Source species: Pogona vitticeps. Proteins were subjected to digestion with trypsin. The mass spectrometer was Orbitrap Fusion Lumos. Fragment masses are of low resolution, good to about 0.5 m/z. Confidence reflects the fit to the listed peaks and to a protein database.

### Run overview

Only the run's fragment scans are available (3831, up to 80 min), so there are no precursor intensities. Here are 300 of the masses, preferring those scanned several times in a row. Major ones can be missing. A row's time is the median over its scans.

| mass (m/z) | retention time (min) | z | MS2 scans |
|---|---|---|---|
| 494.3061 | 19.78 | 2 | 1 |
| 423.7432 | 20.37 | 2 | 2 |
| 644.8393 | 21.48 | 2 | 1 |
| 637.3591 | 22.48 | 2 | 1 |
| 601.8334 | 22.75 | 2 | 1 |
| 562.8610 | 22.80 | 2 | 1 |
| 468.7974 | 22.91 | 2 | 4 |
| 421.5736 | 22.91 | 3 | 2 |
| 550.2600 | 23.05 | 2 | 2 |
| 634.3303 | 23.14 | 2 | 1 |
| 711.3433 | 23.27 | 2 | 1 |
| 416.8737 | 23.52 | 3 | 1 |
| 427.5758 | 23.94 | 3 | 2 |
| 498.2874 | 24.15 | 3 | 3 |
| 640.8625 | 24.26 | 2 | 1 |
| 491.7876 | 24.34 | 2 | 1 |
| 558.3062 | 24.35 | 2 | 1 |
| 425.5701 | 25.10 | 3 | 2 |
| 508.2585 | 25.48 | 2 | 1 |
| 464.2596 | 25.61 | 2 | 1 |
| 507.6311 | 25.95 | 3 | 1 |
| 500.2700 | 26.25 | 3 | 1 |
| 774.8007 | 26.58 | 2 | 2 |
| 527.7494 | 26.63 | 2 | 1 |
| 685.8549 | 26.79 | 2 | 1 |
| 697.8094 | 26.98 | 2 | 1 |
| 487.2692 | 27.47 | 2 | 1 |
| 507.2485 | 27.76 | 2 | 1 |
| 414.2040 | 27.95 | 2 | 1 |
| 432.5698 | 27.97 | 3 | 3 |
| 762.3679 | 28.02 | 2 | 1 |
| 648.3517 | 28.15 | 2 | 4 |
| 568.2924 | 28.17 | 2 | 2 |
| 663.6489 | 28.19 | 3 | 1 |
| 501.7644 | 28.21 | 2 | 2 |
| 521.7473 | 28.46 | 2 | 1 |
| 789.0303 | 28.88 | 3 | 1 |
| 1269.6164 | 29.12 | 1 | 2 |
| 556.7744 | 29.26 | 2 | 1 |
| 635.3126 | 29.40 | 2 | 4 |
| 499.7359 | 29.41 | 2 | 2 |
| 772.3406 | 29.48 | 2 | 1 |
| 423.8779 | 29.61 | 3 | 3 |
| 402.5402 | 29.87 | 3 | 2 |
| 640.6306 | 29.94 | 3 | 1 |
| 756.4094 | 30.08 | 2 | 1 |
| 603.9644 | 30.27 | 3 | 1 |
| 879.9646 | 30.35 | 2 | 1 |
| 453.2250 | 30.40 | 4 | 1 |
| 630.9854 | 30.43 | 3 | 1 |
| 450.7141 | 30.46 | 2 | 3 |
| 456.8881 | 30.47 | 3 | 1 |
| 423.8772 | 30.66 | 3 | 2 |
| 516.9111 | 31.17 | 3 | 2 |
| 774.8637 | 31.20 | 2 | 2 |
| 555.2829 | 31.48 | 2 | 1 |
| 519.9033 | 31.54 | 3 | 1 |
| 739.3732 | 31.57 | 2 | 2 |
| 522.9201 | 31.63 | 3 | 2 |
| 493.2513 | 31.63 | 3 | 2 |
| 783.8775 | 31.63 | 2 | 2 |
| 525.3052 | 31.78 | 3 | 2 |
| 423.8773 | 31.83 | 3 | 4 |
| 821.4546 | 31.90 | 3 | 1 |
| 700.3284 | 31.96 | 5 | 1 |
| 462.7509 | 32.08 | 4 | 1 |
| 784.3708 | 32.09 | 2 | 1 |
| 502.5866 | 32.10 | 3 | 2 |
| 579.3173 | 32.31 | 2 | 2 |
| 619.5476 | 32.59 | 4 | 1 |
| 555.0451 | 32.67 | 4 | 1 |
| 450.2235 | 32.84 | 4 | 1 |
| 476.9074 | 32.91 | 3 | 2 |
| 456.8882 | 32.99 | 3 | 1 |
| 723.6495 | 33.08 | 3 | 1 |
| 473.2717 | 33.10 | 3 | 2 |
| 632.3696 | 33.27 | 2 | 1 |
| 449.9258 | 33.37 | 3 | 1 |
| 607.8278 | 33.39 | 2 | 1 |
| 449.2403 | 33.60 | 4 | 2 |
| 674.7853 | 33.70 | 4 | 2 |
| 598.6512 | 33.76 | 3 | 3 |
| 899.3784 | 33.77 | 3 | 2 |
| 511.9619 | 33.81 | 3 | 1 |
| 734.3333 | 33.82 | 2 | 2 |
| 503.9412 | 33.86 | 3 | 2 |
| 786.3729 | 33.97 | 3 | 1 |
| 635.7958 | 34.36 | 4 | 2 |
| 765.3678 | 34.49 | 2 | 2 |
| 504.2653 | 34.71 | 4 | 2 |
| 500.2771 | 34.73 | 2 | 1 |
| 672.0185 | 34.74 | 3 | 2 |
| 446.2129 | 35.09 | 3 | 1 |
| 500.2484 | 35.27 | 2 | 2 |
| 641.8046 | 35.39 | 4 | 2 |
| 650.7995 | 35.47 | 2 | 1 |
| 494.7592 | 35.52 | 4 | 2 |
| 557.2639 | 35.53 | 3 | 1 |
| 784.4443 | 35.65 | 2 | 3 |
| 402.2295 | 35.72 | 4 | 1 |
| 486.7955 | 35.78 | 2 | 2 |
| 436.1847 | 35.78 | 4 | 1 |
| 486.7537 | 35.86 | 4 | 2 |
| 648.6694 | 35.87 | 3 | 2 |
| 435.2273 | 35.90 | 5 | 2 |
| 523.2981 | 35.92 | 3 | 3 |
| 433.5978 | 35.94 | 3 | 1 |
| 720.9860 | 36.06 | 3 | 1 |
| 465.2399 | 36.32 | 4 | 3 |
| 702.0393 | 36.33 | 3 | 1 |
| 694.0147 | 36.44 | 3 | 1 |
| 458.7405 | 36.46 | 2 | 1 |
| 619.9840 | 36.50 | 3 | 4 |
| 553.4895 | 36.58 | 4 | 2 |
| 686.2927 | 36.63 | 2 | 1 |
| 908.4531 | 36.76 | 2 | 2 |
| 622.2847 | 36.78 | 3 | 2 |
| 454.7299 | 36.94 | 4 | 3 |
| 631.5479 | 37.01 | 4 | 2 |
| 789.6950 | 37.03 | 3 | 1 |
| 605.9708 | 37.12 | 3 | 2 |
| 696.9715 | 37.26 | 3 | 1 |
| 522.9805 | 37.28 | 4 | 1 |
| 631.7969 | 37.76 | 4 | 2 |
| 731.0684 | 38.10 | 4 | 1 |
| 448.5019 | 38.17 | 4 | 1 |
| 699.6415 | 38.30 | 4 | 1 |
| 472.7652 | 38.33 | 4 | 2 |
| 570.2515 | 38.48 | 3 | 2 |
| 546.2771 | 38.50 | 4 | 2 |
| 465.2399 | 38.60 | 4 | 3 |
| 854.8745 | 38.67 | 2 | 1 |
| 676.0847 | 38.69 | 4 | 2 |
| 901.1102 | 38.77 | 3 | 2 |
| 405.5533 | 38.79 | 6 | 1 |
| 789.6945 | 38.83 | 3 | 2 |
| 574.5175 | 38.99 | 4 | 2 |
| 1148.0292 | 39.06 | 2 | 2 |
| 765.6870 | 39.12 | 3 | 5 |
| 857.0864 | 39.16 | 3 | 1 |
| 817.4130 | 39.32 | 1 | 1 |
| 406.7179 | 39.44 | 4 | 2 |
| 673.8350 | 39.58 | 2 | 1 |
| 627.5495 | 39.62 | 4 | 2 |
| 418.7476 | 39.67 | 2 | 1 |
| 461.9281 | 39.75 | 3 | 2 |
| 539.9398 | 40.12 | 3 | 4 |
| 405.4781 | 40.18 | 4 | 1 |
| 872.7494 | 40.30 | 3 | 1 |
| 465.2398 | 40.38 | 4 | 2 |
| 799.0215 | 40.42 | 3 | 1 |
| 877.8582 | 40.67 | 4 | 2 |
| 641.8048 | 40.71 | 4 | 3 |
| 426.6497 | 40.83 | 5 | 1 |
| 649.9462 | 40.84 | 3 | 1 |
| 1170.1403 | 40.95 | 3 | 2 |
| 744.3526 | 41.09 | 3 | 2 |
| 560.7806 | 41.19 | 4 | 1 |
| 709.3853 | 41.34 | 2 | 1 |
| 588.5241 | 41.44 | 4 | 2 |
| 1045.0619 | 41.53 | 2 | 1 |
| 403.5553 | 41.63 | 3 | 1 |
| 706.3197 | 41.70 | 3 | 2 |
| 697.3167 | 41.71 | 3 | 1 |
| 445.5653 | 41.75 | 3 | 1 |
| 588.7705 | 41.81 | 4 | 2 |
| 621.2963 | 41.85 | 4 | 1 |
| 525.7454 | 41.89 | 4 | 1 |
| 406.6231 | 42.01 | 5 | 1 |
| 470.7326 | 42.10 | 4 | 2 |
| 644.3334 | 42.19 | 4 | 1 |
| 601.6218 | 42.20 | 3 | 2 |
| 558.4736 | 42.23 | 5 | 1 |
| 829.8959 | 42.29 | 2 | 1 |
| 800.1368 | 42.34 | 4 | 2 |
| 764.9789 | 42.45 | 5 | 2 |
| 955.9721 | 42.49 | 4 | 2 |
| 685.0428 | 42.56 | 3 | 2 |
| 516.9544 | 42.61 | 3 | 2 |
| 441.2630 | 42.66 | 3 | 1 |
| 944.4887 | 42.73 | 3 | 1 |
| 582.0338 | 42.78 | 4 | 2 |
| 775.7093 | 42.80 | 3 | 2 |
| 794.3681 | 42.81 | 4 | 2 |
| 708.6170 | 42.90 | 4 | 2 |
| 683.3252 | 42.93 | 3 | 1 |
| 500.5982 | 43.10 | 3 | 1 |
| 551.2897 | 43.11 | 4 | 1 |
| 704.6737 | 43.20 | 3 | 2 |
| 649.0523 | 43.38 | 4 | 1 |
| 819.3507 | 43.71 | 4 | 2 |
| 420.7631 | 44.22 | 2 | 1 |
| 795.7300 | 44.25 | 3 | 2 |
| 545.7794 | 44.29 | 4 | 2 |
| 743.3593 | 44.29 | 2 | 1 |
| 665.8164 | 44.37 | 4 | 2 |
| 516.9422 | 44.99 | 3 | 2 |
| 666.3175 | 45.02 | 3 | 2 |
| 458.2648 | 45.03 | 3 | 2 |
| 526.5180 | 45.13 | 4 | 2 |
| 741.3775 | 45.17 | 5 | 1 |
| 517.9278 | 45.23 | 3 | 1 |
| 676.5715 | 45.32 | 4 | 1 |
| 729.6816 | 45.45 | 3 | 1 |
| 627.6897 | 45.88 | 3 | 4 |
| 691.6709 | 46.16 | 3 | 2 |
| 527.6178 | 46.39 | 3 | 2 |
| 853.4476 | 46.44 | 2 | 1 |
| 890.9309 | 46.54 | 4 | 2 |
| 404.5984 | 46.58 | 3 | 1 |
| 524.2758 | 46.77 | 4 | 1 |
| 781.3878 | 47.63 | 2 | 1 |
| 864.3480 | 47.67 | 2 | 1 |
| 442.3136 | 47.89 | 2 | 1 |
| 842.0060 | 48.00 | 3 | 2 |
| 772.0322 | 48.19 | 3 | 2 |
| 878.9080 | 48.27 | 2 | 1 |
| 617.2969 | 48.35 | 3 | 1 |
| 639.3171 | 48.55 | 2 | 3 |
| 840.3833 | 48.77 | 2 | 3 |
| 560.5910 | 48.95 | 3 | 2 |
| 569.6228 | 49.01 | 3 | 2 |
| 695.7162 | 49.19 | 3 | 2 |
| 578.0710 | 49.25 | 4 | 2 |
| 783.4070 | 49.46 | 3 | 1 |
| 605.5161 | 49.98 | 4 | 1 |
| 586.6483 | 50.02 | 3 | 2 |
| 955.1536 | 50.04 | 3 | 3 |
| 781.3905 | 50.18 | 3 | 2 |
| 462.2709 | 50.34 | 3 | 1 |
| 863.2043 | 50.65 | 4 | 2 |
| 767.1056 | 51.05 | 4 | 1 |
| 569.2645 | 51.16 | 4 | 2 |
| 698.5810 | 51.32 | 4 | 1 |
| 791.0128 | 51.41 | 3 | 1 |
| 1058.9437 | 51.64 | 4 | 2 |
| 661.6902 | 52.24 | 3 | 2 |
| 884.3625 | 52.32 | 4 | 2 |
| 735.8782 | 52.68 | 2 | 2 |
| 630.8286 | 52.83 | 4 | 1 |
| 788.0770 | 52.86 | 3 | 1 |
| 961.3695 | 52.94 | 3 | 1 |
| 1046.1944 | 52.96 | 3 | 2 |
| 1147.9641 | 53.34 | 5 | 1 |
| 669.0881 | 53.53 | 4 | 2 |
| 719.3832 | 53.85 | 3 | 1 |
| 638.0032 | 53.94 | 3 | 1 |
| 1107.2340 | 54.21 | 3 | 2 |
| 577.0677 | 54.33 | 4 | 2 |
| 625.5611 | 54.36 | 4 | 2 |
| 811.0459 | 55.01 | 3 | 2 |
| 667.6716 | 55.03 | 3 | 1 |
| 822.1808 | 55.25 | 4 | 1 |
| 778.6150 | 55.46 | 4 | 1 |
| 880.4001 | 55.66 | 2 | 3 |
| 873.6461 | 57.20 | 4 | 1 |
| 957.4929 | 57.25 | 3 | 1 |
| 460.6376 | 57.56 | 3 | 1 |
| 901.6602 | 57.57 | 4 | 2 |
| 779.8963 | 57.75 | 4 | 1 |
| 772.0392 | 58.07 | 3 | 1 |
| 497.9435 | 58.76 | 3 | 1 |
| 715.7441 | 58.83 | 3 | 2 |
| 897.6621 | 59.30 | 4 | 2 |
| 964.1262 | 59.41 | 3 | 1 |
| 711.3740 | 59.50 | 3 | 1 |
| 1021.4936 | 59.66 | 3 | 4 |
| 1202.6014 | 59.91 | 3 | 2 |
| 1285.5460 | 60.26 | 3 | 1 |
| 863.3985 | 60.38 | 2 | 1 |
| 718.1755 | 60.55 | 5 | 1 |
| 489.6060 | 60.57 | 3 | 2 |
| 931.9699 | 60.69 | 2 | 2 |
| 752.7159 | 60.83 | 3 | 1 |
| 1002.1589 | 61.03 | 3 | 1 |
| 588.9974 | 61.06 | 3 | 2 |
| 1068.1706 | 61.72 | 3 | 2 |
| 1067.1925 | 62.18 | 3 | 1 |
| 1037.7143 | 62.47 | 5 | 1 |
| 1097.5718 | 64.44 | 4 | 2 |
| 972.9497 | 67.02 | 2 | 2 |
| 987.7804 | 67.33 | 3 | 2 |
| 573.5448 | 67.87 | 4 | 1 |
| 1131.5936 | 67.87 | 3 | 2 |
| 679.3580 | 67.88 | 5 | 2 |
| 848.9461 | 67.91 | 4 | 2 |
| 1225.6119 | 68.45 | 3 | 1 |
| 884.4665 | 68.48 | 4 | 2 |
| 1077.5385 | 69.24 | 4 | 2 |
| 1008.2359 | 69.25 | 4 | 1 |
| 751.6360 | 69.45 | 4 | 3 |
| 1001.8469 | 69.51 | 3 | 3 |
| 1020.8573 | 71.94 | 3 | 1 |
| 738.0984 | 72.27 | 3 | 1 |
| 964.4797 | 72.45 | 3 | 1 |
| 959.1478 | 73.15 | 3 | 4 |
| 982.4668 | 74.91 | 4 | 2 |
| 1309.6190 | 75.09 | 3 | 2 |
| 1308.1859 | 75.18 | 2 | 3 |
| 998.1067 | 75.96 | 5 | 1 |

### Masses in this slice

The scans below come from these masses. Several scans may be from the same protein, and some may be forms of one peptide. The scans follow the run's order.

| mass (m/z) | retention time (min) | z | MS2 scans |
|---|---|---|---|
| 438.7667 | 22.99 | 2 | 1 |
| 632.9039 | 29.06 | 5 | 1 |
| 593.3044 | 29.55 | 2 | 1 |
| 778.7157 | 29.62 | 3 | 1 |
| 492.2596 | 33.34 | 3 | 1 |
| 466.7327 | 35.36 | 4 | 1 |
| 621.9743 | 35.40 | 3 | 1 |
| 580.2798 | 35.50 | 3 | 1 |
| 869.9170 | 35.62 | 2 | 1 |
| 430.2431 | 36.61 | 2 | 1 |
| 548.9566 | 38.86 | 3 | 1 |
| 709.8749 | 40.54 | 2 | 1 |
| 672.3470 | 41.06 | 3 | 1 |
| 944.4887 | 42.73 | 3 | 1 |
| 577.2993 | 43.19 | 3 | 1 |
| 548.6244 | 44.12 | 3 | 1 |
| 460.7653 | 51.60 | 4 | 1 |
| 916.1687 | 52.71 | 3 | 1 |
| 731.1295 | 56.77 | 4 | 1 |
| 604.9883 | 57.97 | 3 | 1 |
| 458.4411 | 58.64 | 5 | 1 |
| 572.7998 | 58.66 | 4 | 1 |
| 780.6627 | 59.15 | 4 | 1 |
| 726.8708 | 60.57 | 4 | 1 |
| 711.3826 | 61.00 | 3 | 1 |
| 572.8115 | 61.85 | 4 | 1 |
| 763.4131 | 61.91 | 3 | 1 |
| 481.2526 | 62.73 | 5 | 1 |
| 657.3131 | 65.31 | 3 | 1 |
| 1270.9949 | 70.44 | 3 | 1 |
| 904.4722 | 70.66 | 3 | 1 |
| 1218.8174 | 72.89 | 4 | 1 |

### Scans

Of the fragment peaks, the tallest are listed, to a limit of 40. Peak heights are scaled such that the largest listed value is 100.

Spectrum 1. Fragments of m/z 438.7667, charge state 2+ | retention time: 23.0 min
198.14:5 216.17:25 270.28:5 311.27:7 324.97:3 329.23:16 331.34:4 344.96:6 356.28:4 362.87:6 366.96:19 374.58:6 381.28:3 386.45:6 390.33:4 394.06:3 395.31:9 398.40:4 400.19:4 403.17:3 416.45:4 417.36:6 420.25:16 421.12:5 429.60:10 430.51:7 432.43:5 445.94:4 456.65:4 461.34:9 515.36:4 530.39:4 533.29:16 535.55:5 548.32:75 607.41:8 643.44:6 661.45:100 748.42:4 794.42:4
Marked peaks:
390.33: y3+
461.34: y4+
548.32: y5+
661.45: y6+
331.34: y6++
395.31: y7++
216.17: b2+
329.23: b3+
530.39: y5-H2O+
643.44: y6-H2O+
198.14: b2-H2O+
311.27: b3-H2O+
429.60: p-H2O++
Matches:
* SKISASRK, probability 98%
Source protein: Troponin I, cardiac muscle (TNNI3, A0ABM5EI20)

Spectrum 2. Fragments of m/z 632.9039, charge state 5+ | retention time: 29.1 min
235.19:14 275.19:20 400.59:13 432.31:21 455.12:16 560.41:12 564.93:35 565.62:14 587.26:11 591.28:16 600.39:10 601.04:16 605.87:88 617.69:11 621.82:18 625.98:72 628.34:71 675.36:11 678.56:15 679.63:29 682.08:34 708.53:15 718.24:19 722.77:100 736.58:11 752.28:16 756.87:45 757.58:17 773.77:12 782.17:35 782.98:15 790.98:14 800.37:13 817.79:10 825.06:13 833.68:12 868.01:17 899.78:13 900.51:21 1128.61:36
Marked peaks:
432.31: y4+
560.41: y5+
1128.61: y10+
564.93: y10++
682.08: y12++
628.34: y17+++
275.19: b2+
675.36: b12++
600.39: b16+++
678.56: b18+++
782.17: b21+++
868.01: b23+++
833.68: y15-H2O++
825.06: b22+++ or y22-H2O+++
Matches:
* HHGDHSRGHQEAQSPHPHPVDQEKTVGR, probability 90%
Source protein: Fetuin-B (FETUB, A0A6J0V010)

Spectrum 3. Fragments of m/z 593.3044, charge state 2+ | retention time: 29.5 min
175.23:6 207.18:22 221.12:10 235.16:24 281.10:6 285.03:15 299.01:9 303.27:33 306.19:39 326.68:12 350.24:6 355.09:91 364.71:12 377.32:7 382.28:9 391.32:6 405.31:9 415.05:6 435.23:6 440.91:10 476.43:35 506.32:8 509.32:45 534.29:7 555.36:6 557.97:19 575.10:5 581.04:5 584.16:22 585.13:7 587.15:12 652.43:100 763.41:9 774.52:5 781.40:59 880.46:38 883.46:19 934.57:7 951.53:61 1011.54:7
Marked peaks:
175.23: y1+
303.27: y2+
555.36: y4+
652.43: y5+
326.68: y5++
781.40: y6+
391.32: y6++
880.46: y7+
440.91: y7++
951.53: y8+
476.43: y8++
557.97: y9++
235.16: b2+
306.19: b3+
405.31: b4+
534.29: b5+
883.46: b8+
1011.54: b9+
763.41: y6-H2O+
382.28: y6-H2O++
934.57: y8-NH3+
207.18: a2+
377.32: a4+
506.32: a5+ or b9++
584.16: p-H2O++
Matches:
* AYAVEPHDKR, probability 99%
Source protein: Troponin I, cardiac muscle (TNNI3, A0ABM5EI20)

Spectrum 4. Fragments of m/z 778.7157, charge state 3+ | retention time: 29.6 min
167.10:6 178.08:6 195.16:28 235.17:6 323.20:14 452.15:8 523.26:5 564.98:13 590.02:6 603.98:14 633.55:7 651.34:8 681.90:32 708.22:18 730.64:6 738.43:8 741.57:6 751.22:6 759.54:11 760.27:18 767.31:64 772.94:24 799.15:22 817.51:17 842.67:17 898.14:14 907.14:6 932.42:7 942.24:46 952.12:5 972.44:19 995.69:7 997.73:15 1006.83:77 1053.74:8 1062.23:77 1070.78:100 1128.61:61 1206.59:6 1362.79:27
Compared with scan 2, the neutral mass is about 826.36 Da lighter. Recurring here: scan 2's y10+, y10++ and y12++.
Marked peaks:
817.51: y7+
932.42: y8+
1128.61: y10+
564.98: y10++
633.55: y11++
1362.79: y12+
681.90: y12++
799.15: y14++
842.67: y15++
942.24: y17++
1006.83: y18++
1070.78: y19++
195.16: b2+
323.20: b3+
452.15: b4+
523.26: b5+
651.34: b6+
738.43: b7+
972.44: b9+
1206.59: b11+
603.98: b11++
759.54: b14++
952.12: b17++
741.57: y13-H2O++
997.73: y18-H2O++
708.22: y19-H2O+++
178.08: b2-NH3+
167.10: a2+
772.94: p-H2O+++
Matches:
* GHQEAQSPHPHPVDQEKTVGR, probability 99%
Source protein: Fetuin-B (FETUB, A0A6J0V010)

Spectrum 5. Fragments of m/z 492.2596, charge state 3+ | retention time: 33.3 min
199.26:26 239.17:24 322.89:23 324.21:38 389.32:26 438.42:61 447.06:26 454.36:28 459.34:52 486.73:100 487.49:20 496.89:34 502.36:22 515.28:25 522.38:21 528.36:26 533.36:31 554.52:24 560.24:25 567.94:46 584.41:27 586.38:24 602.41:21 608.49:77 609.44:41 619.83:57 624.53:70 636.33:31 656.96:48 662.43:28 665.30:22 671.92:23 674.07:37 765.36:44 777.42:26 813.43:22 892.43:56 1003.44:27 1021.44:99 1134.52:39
Marked peaks:
533.36: y4+
662.43: y5+
777.42: y6+
389.32: y6++
892.43: y7+
447.06: y7++
1021.44: y8+
1134.52: y9+
567.94: y9++
624.53: y10++
674.07: y11++
454.36: b4+
813.43: b7+
515.28: y4-H2O+
1003.44: y8-H2O+
502.36: y8-H2O++
324.21: b3-NH3+
Matches:
* KVLIEDDEEKEK, probability 99%
Source protein: Lymphocyte-specific protein 1 isoform X1 (LSP1, A0A6J0T741)

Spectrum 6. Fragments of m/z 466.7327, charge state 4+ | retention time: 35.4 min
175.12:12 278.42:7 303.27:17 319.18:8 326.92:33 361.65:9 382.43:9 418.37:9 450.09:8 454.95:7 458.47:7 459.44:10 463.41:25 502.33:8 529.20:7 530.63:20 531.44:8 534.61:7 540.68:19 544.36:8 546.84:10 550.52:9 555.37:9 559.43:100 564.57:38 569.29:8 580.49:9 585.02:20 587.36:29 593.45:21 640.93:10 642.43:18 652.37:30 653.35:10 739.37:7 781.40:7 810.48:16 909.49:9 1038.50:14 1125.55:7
Against scan 3, this peptide measures about 678.31 Da heavier. Recurring here: that scan's y2+, y4+, y5+ and y5++.
Marked peaks:
303.27: y2+
418.37: y3+
555.37: y4+
278.42: y4++
652.37: y5+
326.92: y5++
593.45: y10++
502.33: y12+++
540.68: y13+++
175.12: y1+ or b2+
653.35: y5+ isotope
Matches:
* SSANYRAYAVEPHDKR, probability 99%
Source protein: Troponin I, cardiac muscle (TNNI3, A0ABM5EI20)

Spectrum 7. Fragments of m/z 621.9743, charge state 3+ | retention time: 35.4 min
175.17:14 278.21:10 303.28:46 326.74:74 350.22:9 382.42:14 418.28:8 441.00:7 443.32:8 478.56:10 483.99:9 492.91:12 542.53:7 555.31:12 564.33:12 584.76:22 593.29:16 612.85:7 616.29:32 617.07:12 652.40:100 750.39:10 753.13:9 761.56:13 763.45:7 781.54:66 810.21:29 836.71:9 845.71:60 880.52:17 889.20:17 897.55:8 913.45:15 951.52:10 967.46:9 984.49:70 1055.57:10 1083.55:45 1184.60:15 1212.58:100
The same neutral mass as scan 6, at another charge and at about the same time. Recurring here: that scan's y2+, y3+, y4+, y4++, y5+ and y5++.
Marked peaks:
175.17: y1+
303.28: y2+
418.28: y3+
555.31: y4+
278.21: y4++
652.40: y5+
326.74: y5++
880.52: y7+
441.00: y7++
951.52: y8+
753.13: y12++
810.21: y13++
889.20: y15++
750.39: b7+
913.45: b8+
984.49: b9+
492.91: b9++
1083.55: b10+
542.53: b10++
1212.58: b11+
763.45: y6-H2O+
967.46: b9-NH3+
483.99: b9-H2O++
564.33: y14+++ or b15+++
593.29: y10++ or y15+++
781.54: b14++ or y6+
845.71: y14++ or b15++
616.29: p-H2O+++
Matches:
* SSANYRAYAVEPHDKR, probability 99%
Source protein: Troponin I, cardiac muscle (TNNI3, A0ABM5EI20)

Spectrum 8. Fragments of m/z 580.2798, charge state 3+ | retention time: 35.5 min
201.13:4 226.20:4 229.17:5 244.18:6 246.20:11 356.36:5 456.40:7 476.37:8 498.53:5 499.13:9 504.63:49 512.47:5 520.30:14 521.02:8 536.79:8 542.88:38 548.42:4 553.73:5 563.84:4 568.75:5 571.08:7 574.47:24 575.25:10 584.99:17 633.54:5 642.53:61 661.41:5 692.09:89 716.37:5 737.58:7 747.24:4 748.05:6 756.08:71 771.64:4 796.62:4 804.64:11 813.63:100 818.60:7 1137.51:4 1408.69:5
Marked peaks:
246.20: y2+
476.37: y4+
520.30: y8++
584.99: y9++
642.53: y10++
692.09: y11++
756.08: y12++
504.63: y12+++
813.63: y13++
542.88: y13+++
456.40: b4+
633.54: y10-H2O++
804.64: y13-H2O++
201.13: a2+
574.47: p-H2O+++
Matches:
* IDKVDEERYDTEAR, probability 99%
Source protein: Troponin I, cardiac muscle (TNNI3, A0ABM5EI20)

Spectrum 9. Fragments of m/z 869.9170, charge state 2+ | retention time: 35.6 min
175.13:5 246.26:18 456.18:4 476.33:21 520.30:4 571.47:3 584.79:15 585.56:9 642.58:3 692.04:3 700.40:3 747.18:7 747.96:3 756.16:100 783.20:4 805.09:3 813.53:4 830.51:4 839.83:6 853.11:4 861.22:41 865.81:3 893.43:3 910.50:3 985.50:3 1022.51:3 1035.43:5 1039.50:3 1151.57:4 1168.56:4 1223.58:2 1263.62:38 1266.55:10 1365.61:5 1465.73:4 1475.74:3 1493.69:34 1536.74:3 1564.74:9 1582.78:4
The same neutral mass as scan 8, in a different charge state and at about the same time. The peaks in common include that scan's y2+, y4+, y8++, y9++, y10++, y11++, y12++ and y13++.
Marked peaks:
175.13: y1+
246.26: y2+
476.33: y4+
910.50: y7+
1039.50: y8+
520.30: y8++
1168.56: y9+
584.79: y9++
642.58: y10++
692.04: y11++
756.16: y12++
813.53: y13++
571.47: b5+
700.40: b6+
985.50: b8+
1263.62: b10+
1493.69: b12+
1564.74: b13+
893.43: y7-NH3+
1022.51: y8-NH3+
1151.57: y9-NH3+
1266.55: y10-NH3+
1365.61: y11-NH3+
1475.74: b12-H2O+
1465.73: a12+
1536.74: a13+
861.22: p-H2O++
Matches:
* IDKVDEERYDTEAR, probability 99%
Source protein: Troponin I, cardiac muscle (TNNI3, A0ABM5EI20)

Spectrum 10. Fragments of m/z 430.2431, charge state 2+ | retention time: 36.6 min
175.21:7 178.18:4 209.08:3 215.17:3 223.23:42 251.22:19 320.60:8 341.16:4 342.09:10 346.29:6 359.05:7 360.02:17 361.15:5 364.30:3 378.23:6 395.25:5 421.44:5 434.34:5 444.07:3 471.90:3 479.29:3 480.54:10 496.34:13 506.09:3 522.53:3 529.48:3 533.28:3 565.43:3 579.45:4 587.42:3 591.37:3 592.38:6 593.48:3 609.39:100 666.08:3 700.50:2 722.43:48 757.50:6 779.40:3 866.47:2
Marked peaks:
175.21: y1+
395.25: y3+
496.34: y4+
609.39: y5+
722.43: y6+
251.22: b2+
364.30: b3+
215.17: y2-NH3+
378.23: y3-NH3+
479.29: y4-NH3+
591.37: y5-H2O+
592.38: y5-NH3+
346.29: b3-H2O+
223.23: a2+
Matches:
* HILTYGR, probability 95%
Source protein: Cytochrome b-c1 complex subunit 1, mitochondrial (UQCRC1, A0A6J0TZD8)

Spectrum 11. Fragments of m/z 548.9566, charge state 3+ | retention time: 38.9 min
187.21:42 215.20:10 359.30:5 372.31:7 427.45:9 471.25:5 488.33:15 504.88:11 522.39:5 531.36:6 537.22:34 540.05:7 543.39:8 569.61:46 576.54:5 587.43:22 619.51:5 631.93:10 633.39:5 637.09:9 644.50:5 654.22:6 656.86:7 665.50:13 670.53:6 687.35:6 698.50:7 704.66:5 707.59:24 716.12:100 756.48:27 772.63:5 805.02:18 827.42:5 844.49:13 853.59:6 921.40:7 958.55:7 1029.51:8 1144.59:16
Marked peaks:
359.30: y3+
488.33: y4+
587.43: y5+
844.49: y7+
958.55: y8+
1029.51: y9+
1144.59: y10+
637.09: y11++
665.50: y12++
716.12: y13++
772.63: y14++
215.20: b2+
687.35: b7+
698.50: y6-H2O+
827.42: y7-NH3+
187.21: a2+
Matches:
* TITGKDANQEVEIAR, probability 99%
Source protein: cAMP-dependent protein kinase type II-alpha regulatory subunit (PRKAR2A, A0ABM5FJ26)

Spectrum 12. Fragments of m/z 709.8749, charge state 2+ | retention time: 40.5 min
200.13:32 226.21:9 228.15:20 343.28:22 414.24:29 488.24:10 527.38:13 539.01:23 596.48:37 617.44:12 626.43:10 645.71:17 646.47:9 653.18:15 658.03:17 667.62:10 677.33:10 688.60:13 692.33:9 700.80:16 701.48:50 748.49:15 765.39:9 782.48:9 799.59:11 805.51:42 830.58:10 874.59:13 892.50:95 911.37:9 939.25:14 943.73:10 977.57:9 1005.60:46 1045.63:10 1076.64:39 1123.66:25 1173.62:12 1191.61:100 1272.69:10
Marked peaks:
488.24: y4+
617.44: y5+
748.49: y6+
805.51: y7+
892.50: y8+
1005.60: y9+
1076.64: y10+
539.01: y10++
1191.61: y11+
596.48: y11++
653.18: y12++
228.15: b2+
343.28: b3+
414.24: b4+
527.38: b5+
1272.69: b12+
874.59: y8-H2O+
1173.62: y11-H2O+
200.13: a2+
700.80: p-H2O++
Matches:
* NIDALSGMEGRKK, probability 99%
Source protein: Troponin I, cardiac muscle (TNNI3, A0ABM5EI20)

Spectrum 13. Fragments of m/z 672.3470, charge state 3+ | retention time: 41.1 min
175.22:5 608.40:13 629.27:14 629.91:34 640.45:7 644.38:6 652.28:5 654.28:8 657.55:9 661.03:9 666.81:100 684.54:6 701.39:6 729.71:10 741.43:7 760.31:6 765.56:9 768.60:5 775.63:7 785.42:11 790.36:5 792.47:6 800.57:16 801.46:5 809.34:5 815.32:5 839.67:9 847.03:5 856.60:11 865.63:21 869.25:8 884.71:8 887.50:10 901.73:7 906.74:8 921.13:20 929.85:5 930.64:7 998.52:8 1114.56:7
Marked peaks:
175.22: y1+
701.39: y5+
901.73: y7+
608.40: y10++
765.56: y13++
865.63: y15++
800.57: b7+
887.50: b8+
1114.56: b10+
921.13: b16++
684.54: y5-NH3+
785.42: y6-NH3+
884.71: y7-NH3+
654.28: b6-NH3+
856.60: b15++ or y15-H2O++
666.81: p-H2O+++
801.46: b7+ isotope
Matches:
* EREAANESLNVTLQRER, probability 99%
Source protein: MICOS complex subunit MIC25 isoform X1 (CHCHD6, A0ABM5FJR5)

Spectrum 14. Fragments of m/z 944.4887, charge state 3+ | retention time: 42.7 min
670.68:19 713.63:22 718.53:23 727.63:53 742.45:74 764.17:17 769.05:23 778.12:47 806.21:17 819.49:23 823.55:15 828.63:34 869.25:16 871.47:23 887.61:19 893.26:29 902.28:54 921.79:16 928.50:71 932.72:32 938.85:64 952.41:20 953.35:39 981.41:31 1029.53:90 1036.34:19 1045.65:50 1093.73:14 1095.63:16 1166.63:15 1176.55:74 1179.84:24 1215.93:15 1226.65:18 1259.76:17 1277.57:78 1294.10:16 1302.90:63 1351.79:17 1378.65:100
Marked peaks:
902.28: y18++
1045.65: y20++
742.45: b7+
1093.73: b21++
1294.10: b25++
893.26: b16++ or y18-H2O++
1029.53: b9+ or b20++
938.85: p-H2O+++
Matches:
* NQVTSPDRMLVVVC(cam)GEAGSGKSVITAR, probability 80%
* other, probability 20%
Source protein: Uncharacterized protein isoform X1 (LOC110083972, A0A6J0UD75), if the peptide is right

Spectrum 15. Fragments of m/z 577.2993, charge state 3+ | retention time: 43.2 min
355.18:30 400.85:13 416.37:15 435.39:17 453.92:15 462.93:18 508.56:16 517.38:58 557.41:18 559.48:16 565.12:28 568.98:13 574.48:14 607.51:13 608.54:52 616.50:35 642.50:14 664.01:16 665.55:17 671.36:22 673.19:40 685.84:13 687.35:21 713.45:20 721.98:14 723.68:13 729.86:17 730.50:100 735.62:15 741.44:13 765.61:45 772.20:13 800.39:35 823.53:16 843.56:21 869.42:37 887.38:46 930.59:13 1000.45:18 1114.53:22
Against scan 13, the neutral mass is about 285.14 Da lighter. Recurring here: that scan's b7+, b8+ and b10+. Shifted by that mass: scan 13's y5+ to 416.37 (y3+ here), y7+ to 616.50 (y5+ here).
Marked peaks:
416.37: y3+
517.38: y4+
616.50: y5+
730.50: y6+
843.56: y7+
930.59: y8+
557.41: b5+
671.36: b6+
800.39: b7+
400.85: b7++
887.38: b8+
1000.45: b9+
1114.53: b10+
607.51: b11++
713.45: y6-NH3+
869.42: b8-H2O+
435.39: b8-H2O++
Matches:
* EREAANESLNVTLQR, probability 99%
Source protein: MICOS complex subunit MIC25 isoform X1 (CHCHD6, A0ABM5FJR5)

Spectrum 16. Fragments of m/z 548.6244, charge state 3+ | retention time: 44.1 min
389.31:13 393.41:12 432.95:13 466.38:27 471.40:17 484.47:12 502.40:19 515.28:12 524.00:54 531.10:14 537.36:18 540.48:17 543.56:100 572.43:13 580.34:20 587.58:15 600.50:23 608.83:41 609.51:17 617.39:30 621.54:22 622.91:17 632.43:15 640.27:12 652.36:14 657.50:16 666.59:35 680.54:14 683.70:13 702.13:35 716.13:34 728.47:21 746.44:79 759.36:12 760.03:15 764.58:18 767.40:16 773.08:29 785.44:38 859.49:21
Marked peaks:
389.31: y3+
502.40: y4+
617.39: y5+
746.44: y6+
859.49: y7+
716.13: y12++
773.08: y13++
785.44: b7+
393.41: b7++
Matches:
* VNKSINEIEDLNQK, probability 99%
Source protein: Troponin I, cardiac muscle (TNNI3, A0ABM5EI20)

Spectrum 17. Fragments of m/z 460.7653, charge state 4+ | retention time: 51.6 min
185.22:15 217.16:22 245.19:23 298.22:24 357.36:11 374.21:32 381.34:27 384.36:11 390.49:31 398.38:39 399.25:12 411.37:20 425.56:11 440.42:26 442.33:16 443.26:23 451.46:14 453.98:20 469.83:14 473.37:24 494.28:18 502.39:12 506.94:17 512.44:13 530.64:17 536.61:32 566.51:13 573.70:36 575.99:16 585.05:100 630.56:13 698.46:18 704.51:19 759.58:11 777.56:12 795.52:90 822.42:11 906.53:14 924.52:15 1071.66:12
Marked peaks:
473.37: y4+
698.46: y6+
795.52: y7+
398.38: y7++
924.52: y8+
1071.66: y9+
536.61: y9++
585.05: y10++
390.49: y10+++
185.22: b2+
298.22: b3+
411.37: b4+
512.44: b5+
777.56: y7-H2O+
906.53: y8-H2O+
453.98: y8-H2O++
494.28: b5-H2O+
Matches:
* IAILTC(cam)PFEPPKPKTK, probability 99%
Source protein: T-complex protein 1 subunit epsilon (CCT5, A0A6J0V848)

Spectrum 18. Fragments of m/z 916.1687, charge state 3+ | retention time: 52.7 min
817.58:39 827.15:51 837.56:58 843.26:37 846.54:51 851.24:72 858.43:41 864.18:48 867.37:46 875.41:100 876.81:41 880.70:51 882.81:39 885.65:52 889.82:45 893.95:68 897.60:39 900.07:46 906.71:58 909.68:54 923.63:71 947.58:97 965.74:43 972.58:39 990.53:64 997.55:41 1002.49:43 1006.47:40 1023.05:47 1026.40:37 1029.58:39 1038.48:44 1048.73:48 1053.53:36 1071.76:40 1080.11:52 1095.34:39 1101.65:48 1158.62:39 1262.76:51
Marked peaks:
909.68: y8+
Matches:
* LSAFVYIGSHSHIIQAIDLYSGKVK, probability 25%
* other, probability 75%
Source protein: Beta-alanine-activating enzyme isoform X1 (AASDH, A0ABM5GI35), if the peptide is right

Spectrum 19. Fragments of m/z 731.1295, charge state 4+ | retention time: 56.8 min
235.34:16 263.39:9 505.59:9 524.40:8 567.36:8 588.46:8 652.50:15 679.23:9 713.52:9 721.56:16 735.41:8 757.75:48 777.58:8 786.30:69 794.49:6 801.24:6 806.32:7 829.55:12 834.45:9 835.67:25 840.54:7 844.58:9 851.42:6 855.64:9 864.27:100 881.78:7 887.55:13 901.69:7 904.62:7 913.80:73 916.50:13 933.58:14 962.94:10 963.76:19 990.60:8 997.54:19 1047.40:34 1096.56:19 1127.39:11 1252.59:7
Marked peaks:
721.56: y5+
933.58: y7+
757.75: y12++
505.59: y12+++
786.30: y13++
835.67: y14++
864.27: y15++
913.80: y16++
962.94: y17++
1047.40: y19++
1127.39: y20++
794.49: y21+++
887.55: y23+++
263.39: b2+
829.55: b6+
997.54: b8+
1096.56: b9+
1252.59: b11+
904.62: y16-H2O++
801.24: b15-H2O++
235.34: a2+
652.50: y10++ or b5-NH3+
916.50: y7-NH3+ or b24+++
Matches:
* YVYDKC(cam)PAVVGVGPIEQLPDYNRIR, probability 99%
Source protein: Cytochrome b-c1 complex subunit 1, mitochondrial (UQCRC1, A0A6J0TZD8)

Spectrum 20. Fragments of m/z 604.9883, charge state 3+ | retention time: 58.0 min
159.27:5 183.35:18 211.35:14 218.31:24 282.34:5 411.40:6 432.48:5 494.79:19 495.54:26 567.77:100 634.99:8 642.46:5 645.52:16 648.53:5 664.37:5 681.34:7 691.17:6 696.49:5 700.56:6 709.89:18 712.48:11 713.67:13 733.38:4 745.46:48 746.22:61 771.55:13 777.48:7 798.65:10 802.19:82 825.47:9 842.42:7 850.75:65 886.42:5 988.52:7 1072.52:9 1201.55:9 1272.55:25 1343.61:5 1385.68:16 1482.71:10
Marked peaks:
218.31: y2+
432.48: y4+
648.53: y6+
988.52: y9+
494.79: y9++
645.52: y11++
709.89: y12++
745.46: y13++
802.19: y14++
850.75: y15++
567.77: y15+++
211.35: b2+
825.47: b7+
798.65: b14++
183.35: a2+
159.27: imm. W
Matches:
* IPLAEWDARISEVDAK, probability 99%
Source protein: Cytochrome b-c1 complex subunit 1, mitochondrial (UQCRC1, A0A6J0TZD8)

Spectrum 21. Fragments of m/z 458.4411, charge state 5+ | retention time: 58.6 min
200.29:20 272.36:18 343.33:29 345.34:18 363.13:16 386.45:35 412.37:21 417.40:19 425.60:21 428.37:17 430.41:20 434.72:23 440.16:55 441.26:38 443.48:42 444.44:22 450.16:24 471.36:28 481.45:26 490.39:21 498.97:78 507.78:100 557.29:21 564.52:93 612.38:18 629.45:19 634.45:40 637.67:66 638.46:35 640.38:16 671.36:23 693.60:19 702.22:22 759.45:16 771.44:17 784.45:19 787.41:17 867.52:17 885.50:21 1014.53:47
Marked peaks:
343.33: y3+
471.36: y4+
634.45: y5+
771.44: y6+
386.45: y6++
1014.53: y8+
564.52: y9++
425.60: y10+++
671.36: b6+
784.45: b7+
507.78: b9++
759.45: b13++
498.97: b9-H2O++
443.48: b8++ or y7++
637.67: y10++ or b11++
693.60: b12-H2O++ or y11-H2O++
702.22: y11++ or b12++
867.52: b8-H2O+ or y7-H2O+
885.50: y7+ or b8+
Matches:
* NLTRADLTEFIENHYKAPR, probability 99%
Source protein: Cytochrome b-c1 complex subunit 1, mitochondrial (UQCRC1, A0A6J0TZD8)

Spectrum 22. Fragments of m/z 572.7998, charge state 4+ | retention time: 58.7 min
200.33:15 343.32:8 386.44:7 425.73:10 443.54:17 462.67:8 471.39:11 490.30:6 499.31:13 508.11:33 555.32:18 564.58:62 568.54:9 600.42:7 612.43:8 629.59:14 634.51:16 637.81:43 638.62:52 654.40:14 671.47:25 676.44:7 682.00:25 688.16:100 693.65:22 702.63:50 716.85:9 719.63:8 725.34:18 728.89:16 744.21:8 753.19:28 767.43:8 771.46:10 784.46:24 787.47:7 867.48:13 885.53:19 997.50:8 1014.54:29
The same neutral mass as scan 21, in a different charge state and at about the same time. The peaks in common include scan 21's b9++, y3+, y4+, y5+, y6+, y6++, y9++ and y10+++.
Marked peaks:
343.32: y3+
471.39: y4+
634.51: y5+
771.46: y6+
386.44: y6++
564.58: y9++
425.73: y10+++
753.19: y12++
688.16: y17+++
671.47: b6+
784.46: b7+
508.11: b9++
555.32: y9-H2O++
767.43: b7-NH3+
443.54: b8++ or y7++
637.81: y10++ or b11++
654.40: b6-NH3+ or y16+++
693.65: b12-H2O++ or y11-H2O++
702.63: y11++ or b12++
885.53: y7+ or b8+
1014.54: y8+ or b9+
568.54: p-H2O++++
Matches:
* NLTRADLTEFIENHYKAPR, probability 99%
Source protein: Cytochrome b-c1 complex subunit 1, mitochondrial (UQCRC1, A0A6J0TZD8)

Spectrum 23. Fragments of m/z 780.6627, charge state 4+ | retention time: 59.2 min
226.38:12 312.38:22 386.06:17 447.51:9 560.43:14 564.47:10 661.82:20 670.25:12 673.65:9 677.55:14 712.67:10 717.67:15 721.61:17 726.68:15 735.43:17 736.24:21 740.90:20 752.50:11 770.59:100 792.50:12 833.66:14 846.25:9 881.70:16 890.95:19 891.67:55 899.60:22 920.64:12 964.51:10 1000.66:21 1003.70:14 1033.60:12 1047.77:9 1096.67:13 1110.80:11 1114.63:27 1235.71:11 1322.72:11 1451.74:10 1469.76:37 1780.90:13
Marked peaks:
560.43: y5+
673.65: y6+
770.59: y7+
386.06: y7++
899.60: y8+
1000.66: y9+
1114.63: y10+
564.47: b5+
677.55: b6+
792.50: b7+
920.64: b8+
1033.60: b9+
1235.71: b11+
1322.72: b12+
1469.76: b13+
833.66: b15++
1780.90: b16+
1003.70: b18++
752.50: y7-H2O+
1096.67: y10-H2O+
1451.74: b26++ or b13-H2O+
Matches:
* IAIEHLDKISDSFPVDPQNTEPLIQTAK, probability 99%
Source protein: T-complex protein 1 subunit epsilon (CCT5, A0A6J0V848)

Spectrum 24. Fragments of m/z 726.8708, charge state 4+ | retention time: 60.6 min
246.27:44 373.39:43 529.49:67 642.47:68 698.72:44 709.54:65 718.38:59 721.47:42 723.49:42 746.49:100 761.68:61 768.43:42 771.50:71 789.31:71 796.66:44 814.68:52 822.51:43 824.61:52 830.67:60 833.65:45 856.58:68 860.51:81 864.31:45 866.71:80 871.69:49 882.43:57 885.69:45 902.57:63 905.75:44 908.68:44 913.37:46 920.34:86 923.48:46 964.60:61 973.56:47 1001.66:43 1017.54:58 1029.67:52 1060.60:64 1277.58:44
Marked peaks:
746.49: y6+
860.51: y7+
1060.60: y9+
1029.67: b8+
866.71: b14++
973.56: b16++
920.34: b23+++
246.27: a2+
Matches:
* C(cam)IELDERLKAMDQEITVNPQFVQK, probability 90%
Source protein: COP9 signalosome complex subunit 3 (LOC110071732, A0ABM5F009)

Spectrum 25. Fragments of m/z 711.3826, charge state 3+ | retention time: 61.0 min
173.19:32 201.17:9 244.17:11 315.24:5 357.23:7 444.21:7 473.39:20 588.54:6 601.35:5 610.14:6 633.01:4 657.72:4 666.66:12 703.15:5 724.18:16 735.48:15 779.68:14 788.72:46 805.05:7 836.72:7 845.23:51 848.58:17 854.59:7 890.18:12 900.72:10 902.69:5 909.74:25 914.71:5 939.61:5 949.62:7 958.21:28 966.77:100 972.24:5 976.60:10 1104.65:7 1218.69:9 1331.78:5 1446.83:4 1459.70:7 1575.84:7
Marked peaks:
473.39: y4+
588.54: y5+
735.48: y6+
848.58: y7+
976.60: y8+
1104.65: y9+
1218.69: y10+
610.14: y10++
1331.78: y11+
666.66: y11++
1446.83: y12+
724.18: y12++
1575.84: y13+
788.72: y13++
845.23: y14++
909.74: y15++
966.77: y16++
201.17: b2+
315.24: b3+
444.21: b4+
779.68: y13-H2O++
900.72: y15-H2O++
173.19: a2+
Matches:
* SINEIEDLNQKIFDLRGK, probability 99%
Source protein: Troponin I, cardiac muscle (TNNI3, A0ABM5EI20)

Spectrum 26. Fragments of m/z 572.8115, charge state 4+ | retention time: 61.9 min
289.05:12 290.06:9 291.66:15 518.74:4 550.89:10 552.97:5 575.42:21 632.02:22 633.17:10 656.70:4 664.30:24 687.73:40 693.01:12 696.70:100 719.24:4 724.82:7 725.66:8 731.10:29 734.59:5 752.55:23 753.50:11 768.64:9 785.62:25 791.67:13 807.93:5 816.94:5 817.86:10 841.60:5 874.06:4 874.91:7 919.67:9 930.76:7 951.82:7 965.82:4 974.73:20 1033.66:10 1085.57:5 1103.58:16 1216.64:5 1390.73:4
Relative to scan 16, this peptide measures about 644.37 Da heavier. Recurring here: that scan's b7+. Shifted by that mass: that scan's y3+ to 1033.66 (y8+ here), y6+ to 1390.73 (y11+ here).
Marked peaks:
791.67: y6+
919.67: y7+
1033.66: y8+
1390.73: y11+
752.55: y12++
816.94: y13++
874.06: y14++
930.76: y15++
656.70: b6+
785.62: b7+
768.64: b7-NH3+
Matches:
* VNKSINEIEDLNQKIFDLR, probability 90%
Source protein: Troponin I, cardiac muscle (TNNI3, A0ABM5EI20)

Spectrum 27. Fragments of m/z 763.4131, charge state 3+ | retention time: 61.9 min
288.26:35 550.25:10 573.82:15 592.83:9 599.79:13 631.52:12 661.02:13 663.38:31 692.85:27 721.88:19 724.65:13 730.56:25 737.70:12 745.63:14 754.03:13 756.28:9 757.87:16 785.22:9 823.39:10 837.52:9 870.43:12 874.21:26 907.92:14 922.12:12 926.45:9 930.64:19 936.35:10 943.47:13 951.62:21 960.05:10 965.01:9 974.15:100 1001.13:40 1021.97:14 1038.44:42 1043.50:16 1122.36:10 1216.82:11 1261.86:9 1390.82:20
The same neutral mass as scan 26, in a different charge state and at about the same time. Shared peaks include scan 26's y11+, y14++ and y15++.
Marked peaks:
288.26: y2+
550.25: y4+
663.38: y5+
573.82: y9++
1261.86: y10+
631.52: y10++
1390.82: y11+
874.21: y14++
930.64: y15++
974.15: y16++
1038.44: y17++
730.56: y18+++
943.47: b16++
1001.13: b17++
965.01: y16-H2O++
870.43: b15++ or a8+
Matches:
* VNKSINEIEDLNQKIFDLR, probability 99%
Source protein: Troponin I, cardiac muscle (TNNI3, A0ABM5EI20)

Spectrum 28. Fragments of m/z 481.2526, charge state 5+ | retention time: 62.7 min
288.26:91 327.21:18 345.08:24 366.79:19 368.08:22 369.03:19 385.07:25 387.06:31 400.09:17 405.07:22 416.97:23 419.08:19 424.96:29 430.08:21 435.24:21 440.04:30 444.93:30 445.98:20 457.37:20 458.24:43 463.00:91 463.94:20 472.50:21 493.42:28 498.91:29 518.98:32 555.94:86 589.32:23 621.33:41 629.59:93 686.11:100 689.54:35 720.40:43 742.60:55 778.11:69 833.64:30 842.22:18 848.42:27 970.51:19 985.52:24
Marked peaks:
288.26: y2+
621.33: y5+
720.40: y6+
985.52: y8+
493.42: y8++
629.59: y11++
686.11: y12++
742.60: y13++
458.24: b5+
589.32: b6+
424.96: y7++ or b8++
518.98: b15+++ or y14+++
778.11: y14++ or b15++
842.22: y15++ or b16++
848.42: b8+ or y7+
Matches:
* LSADAMMQALLGSKHKVSMDLR, probability 99%
Source protein: Troponin I, cardiac muscle (TNNI3, A0ABM5EI20)

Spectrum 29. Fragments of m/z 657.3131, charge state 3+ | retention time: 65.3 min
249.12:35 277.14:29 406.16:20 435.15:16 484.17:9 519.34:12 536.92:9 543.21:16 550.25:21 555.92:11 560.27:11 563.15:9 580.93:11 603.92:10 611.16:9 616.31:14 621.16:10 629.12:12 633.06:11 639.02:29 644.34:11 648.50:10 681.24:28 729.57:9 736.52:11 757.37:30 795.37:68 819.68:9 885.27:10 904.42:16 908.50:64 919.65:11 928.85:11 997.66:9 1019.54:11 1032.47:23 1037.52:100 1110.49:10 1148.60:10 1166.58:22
Marked peaks: none made
Matches: no reliable match

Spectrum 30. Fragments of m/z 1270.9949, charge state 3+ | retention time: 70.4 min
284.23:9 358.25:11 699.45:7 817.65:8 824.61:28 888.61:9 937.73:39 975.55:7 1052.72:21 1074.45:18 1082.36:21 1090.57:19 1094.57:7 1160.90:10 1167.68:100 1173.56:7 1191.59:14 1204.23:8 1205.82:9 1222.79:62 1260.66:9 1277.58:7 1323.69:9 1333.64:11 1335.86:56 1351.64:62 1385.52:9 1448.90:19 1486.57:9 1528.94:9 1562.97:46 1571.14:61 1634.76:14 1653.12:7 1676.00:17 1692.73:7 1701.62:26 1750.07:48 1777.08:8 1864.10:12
Marked peaks:
824.61: y7+
937.73: y8+
1052.72: y9+
1222.79: y11+
1335.86: y12+
1448.90: y13+
1562.97: y14+
1676.00: y15+
1777.08: y16+
1864.10: y17+
1074.45: y20++
1486.57: y28++
1571.14: y30++
1323.69: b26++
1205.82: y11-NH3+
1260.66: a13+
Matches:
* LSIPPYPAGFSASDTC(cam)PGESTINILGLDLPERPVVK, probability 90%
Source protein: Fetuin-B (FETUB, A0A6J0V010)

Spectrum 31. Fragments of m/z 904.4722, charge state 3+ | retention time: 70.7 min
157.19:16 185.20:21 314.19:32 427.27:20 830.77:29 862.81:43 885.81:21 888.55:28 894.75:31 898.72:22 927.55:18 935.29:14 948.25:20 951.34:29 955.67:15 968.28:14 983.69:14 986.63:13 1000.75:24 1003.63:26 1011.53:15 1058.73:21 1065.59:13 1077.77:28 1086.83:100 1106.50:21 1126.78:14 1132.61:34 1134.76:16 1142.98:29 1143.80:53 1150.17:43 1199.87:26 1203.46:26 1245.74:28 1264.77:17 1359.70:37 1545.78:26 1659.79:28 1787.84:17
Marked peaks:
888.55: y7+
1003.63: y8+
1132.61: y9+
1245.74: y10+
1359.70: y11+
1545.78: y12+
1659.79: y13+
830.77: y13++
1787.84: y14+
894.75: y14++
951.34: y15++
1000.75: y16++
1086.83: y18++
1142.98: y19++
1199.87: y20++
185.20: b2+
314.19: b3+
427.27: b4+
986.63: y8-NH3+
1077.77: y18-H2O++
157.19: a2+ or y1-H2O+
898.72: p-H2O+++
Matches:
* AIEILGDVIQNWNLEDSQIEKQR, probability 99%
Source protein: Cytochrome b-c1 complex subunit 1, mitochondrial (UQCRC1, A0A6J0TZD8)

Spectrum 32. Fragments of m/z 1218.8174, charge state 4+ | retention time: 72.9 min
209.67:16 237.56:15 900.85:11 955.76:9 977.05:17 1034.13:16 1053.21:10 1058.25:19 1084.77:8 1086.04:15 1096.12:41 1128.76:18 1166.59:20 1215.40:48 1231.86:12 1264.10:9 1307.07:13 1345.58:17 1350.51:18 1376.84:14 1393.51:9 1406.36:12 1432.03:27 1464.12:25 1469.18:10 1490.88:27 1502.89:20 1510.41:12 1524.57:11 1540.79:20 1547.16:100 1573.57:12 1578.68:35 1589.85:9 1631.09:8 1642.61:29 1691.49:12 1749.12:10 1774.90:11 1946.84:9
Marked peaks: none made
Matches: unassigned

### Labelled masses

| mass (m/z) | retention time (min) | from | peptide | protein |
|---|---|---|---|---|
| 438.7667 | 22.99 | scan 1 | SKISASRK | TNNI3 |
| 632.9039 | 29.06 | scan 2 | HHGDHSRGHQEAQSPHPHPVDQEKTVGR | FETUB |
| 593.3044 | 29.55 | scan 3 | AYAVEPHDKR | TNNI3 |
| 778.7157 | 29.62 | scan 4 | GHQEAQSPHPHPVDQEKTVGR | FETUB |
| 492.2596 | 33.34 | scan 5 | KVLIEDDEEKEK | LSP1 |
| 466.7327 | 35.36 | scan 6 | SSANYRAYAVEPHDKR | TNNI3 |
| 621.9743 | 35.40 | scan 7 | SSANYRAYAVEPHDKR | TNNI3 |
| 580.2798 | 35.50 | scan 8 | IDKVDEERYDTEAR | TNNI3 |
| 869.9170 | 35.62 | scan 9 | IDKVDEERYDTEAR | TNNI3 |
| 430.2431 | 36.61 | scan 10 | HILTYGR | UQCRC1 |
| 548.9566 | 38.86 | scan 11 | TITGKDANQEVEIAR | PRKAR2A |
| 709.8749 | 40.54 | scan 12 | NIDALSGMEGRKK | TNNI3 |
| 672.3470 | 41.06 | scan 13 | EREAANESLNVTLQRER | CHCHD6 |
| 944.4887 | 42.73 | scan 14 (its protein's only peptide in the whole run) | NQVTSPDRMLVVVC(cam)GEAGSGKSVITAR (uncertain) | Uncharacterized protein isoform X1 (A0A6J0UD75), if the peptide is right (rests on one peptide) |
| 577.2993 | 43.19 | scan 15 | EREAANESLNVTLQR | CHCHD6 |
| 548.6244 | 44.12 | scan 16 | VNKSINEIEDLNQK | TNNI3 |
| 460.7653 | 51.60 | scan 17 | IAILTC(cam)PFEPPKPKTK | CCT5 |
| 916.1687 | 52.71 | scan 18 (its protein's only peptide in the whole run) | LSAFVYIGSHSHIIQAIDLYSGKVK (only a guess) | AASDH, if the peptide is right (rests on one peptide) |
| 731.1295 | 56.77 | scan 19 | YVYDKC(cam)PAVVGVGPIEQLPDYNRIR | UQCRC1 |
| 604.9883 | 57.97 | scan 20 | IPLAEWDARISEVDAK | UQCRC1 |
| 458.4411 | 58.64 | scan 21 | NLTRADLTEFIENHYKAPR | UQCRC1 |
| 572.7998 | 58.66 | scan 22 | NLTRADLTEFIENHYKAPR | UQCRC1 |
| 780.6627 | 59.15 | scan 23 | IAIEHLDKISDSFPVDPQNTEPLIQTAK | CCT5 |
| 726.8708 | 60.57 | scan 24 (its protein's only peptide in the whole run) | C(cam)IELDERLKAMDQEITVNPQFVQK | COP9 signalosome complex subunit 3 (A0ABM5F009) (rests on one peptide) |
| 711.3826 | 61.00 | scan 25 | SINEIEDLNQKIFDLRGK | TNNI3 |
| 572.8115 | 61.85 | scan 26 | VNKSINEIEDLNQKIFDLR | TNNI3 |
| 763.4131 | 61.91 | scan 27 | VNKSINEIEDLNQKIFDLR | TNNI3 |
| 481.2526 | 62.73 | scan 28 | LSADAMMQALLGSKHKVSMDLR | TNNI3 |
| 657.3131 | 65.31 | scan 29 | not assigned | - |
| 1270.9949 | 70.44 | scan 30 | LSIPPYPAGFSASDTC(cam)PGESTINILGLDLPERPVVK | FETUB |
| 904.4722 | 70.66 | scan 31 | AIEILGDVIQNWNLEDSQIEKQR | UQCRC1 |
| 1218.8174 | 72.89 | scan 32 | not assigned | - |

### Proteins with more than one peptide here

- Scans 1, 3, 6, 7, 8, 9, 12, 16, 25, 26, 27 and 28: 9 peptides of Troponin I, cardiac muscle (TNNI3, A0ABM5EI20). These scans cover residues 56-71, 73-80, 138-172, 183-204 and 228-240 of its 250 residues.
- Scans 2, 4 and 30: 3 peptides of Fetuin-B (FETUB, A0A6J0V010). These scans cover residues 321-348 and 430-465 of its 476 residues.
- Scans 10, 19, 20, 21, 22 and 31: 5 peptides of Cytochrome b-c1 complex subunit 1, mitochondrial (UQCRC1, A0A6J0TZD8). These scans cover residues 145-167, 212-230, 417-423, 425-440 and 449-473 of its 481 residues.
- Scans 13 and 15: 2 peptides of MICOS complex subunit MIC25 isoform X1 (CHCHD6, A0ABM5FJR5). These scans cover residues 158-174 of its 332 residues.
- Scans 17 and 23: 2 peptides of T-complex protein 1 subunit epsilon (CCT5, A0A6J0V848). These scans cover residues 143-170 and 248-263 of its 541 residues.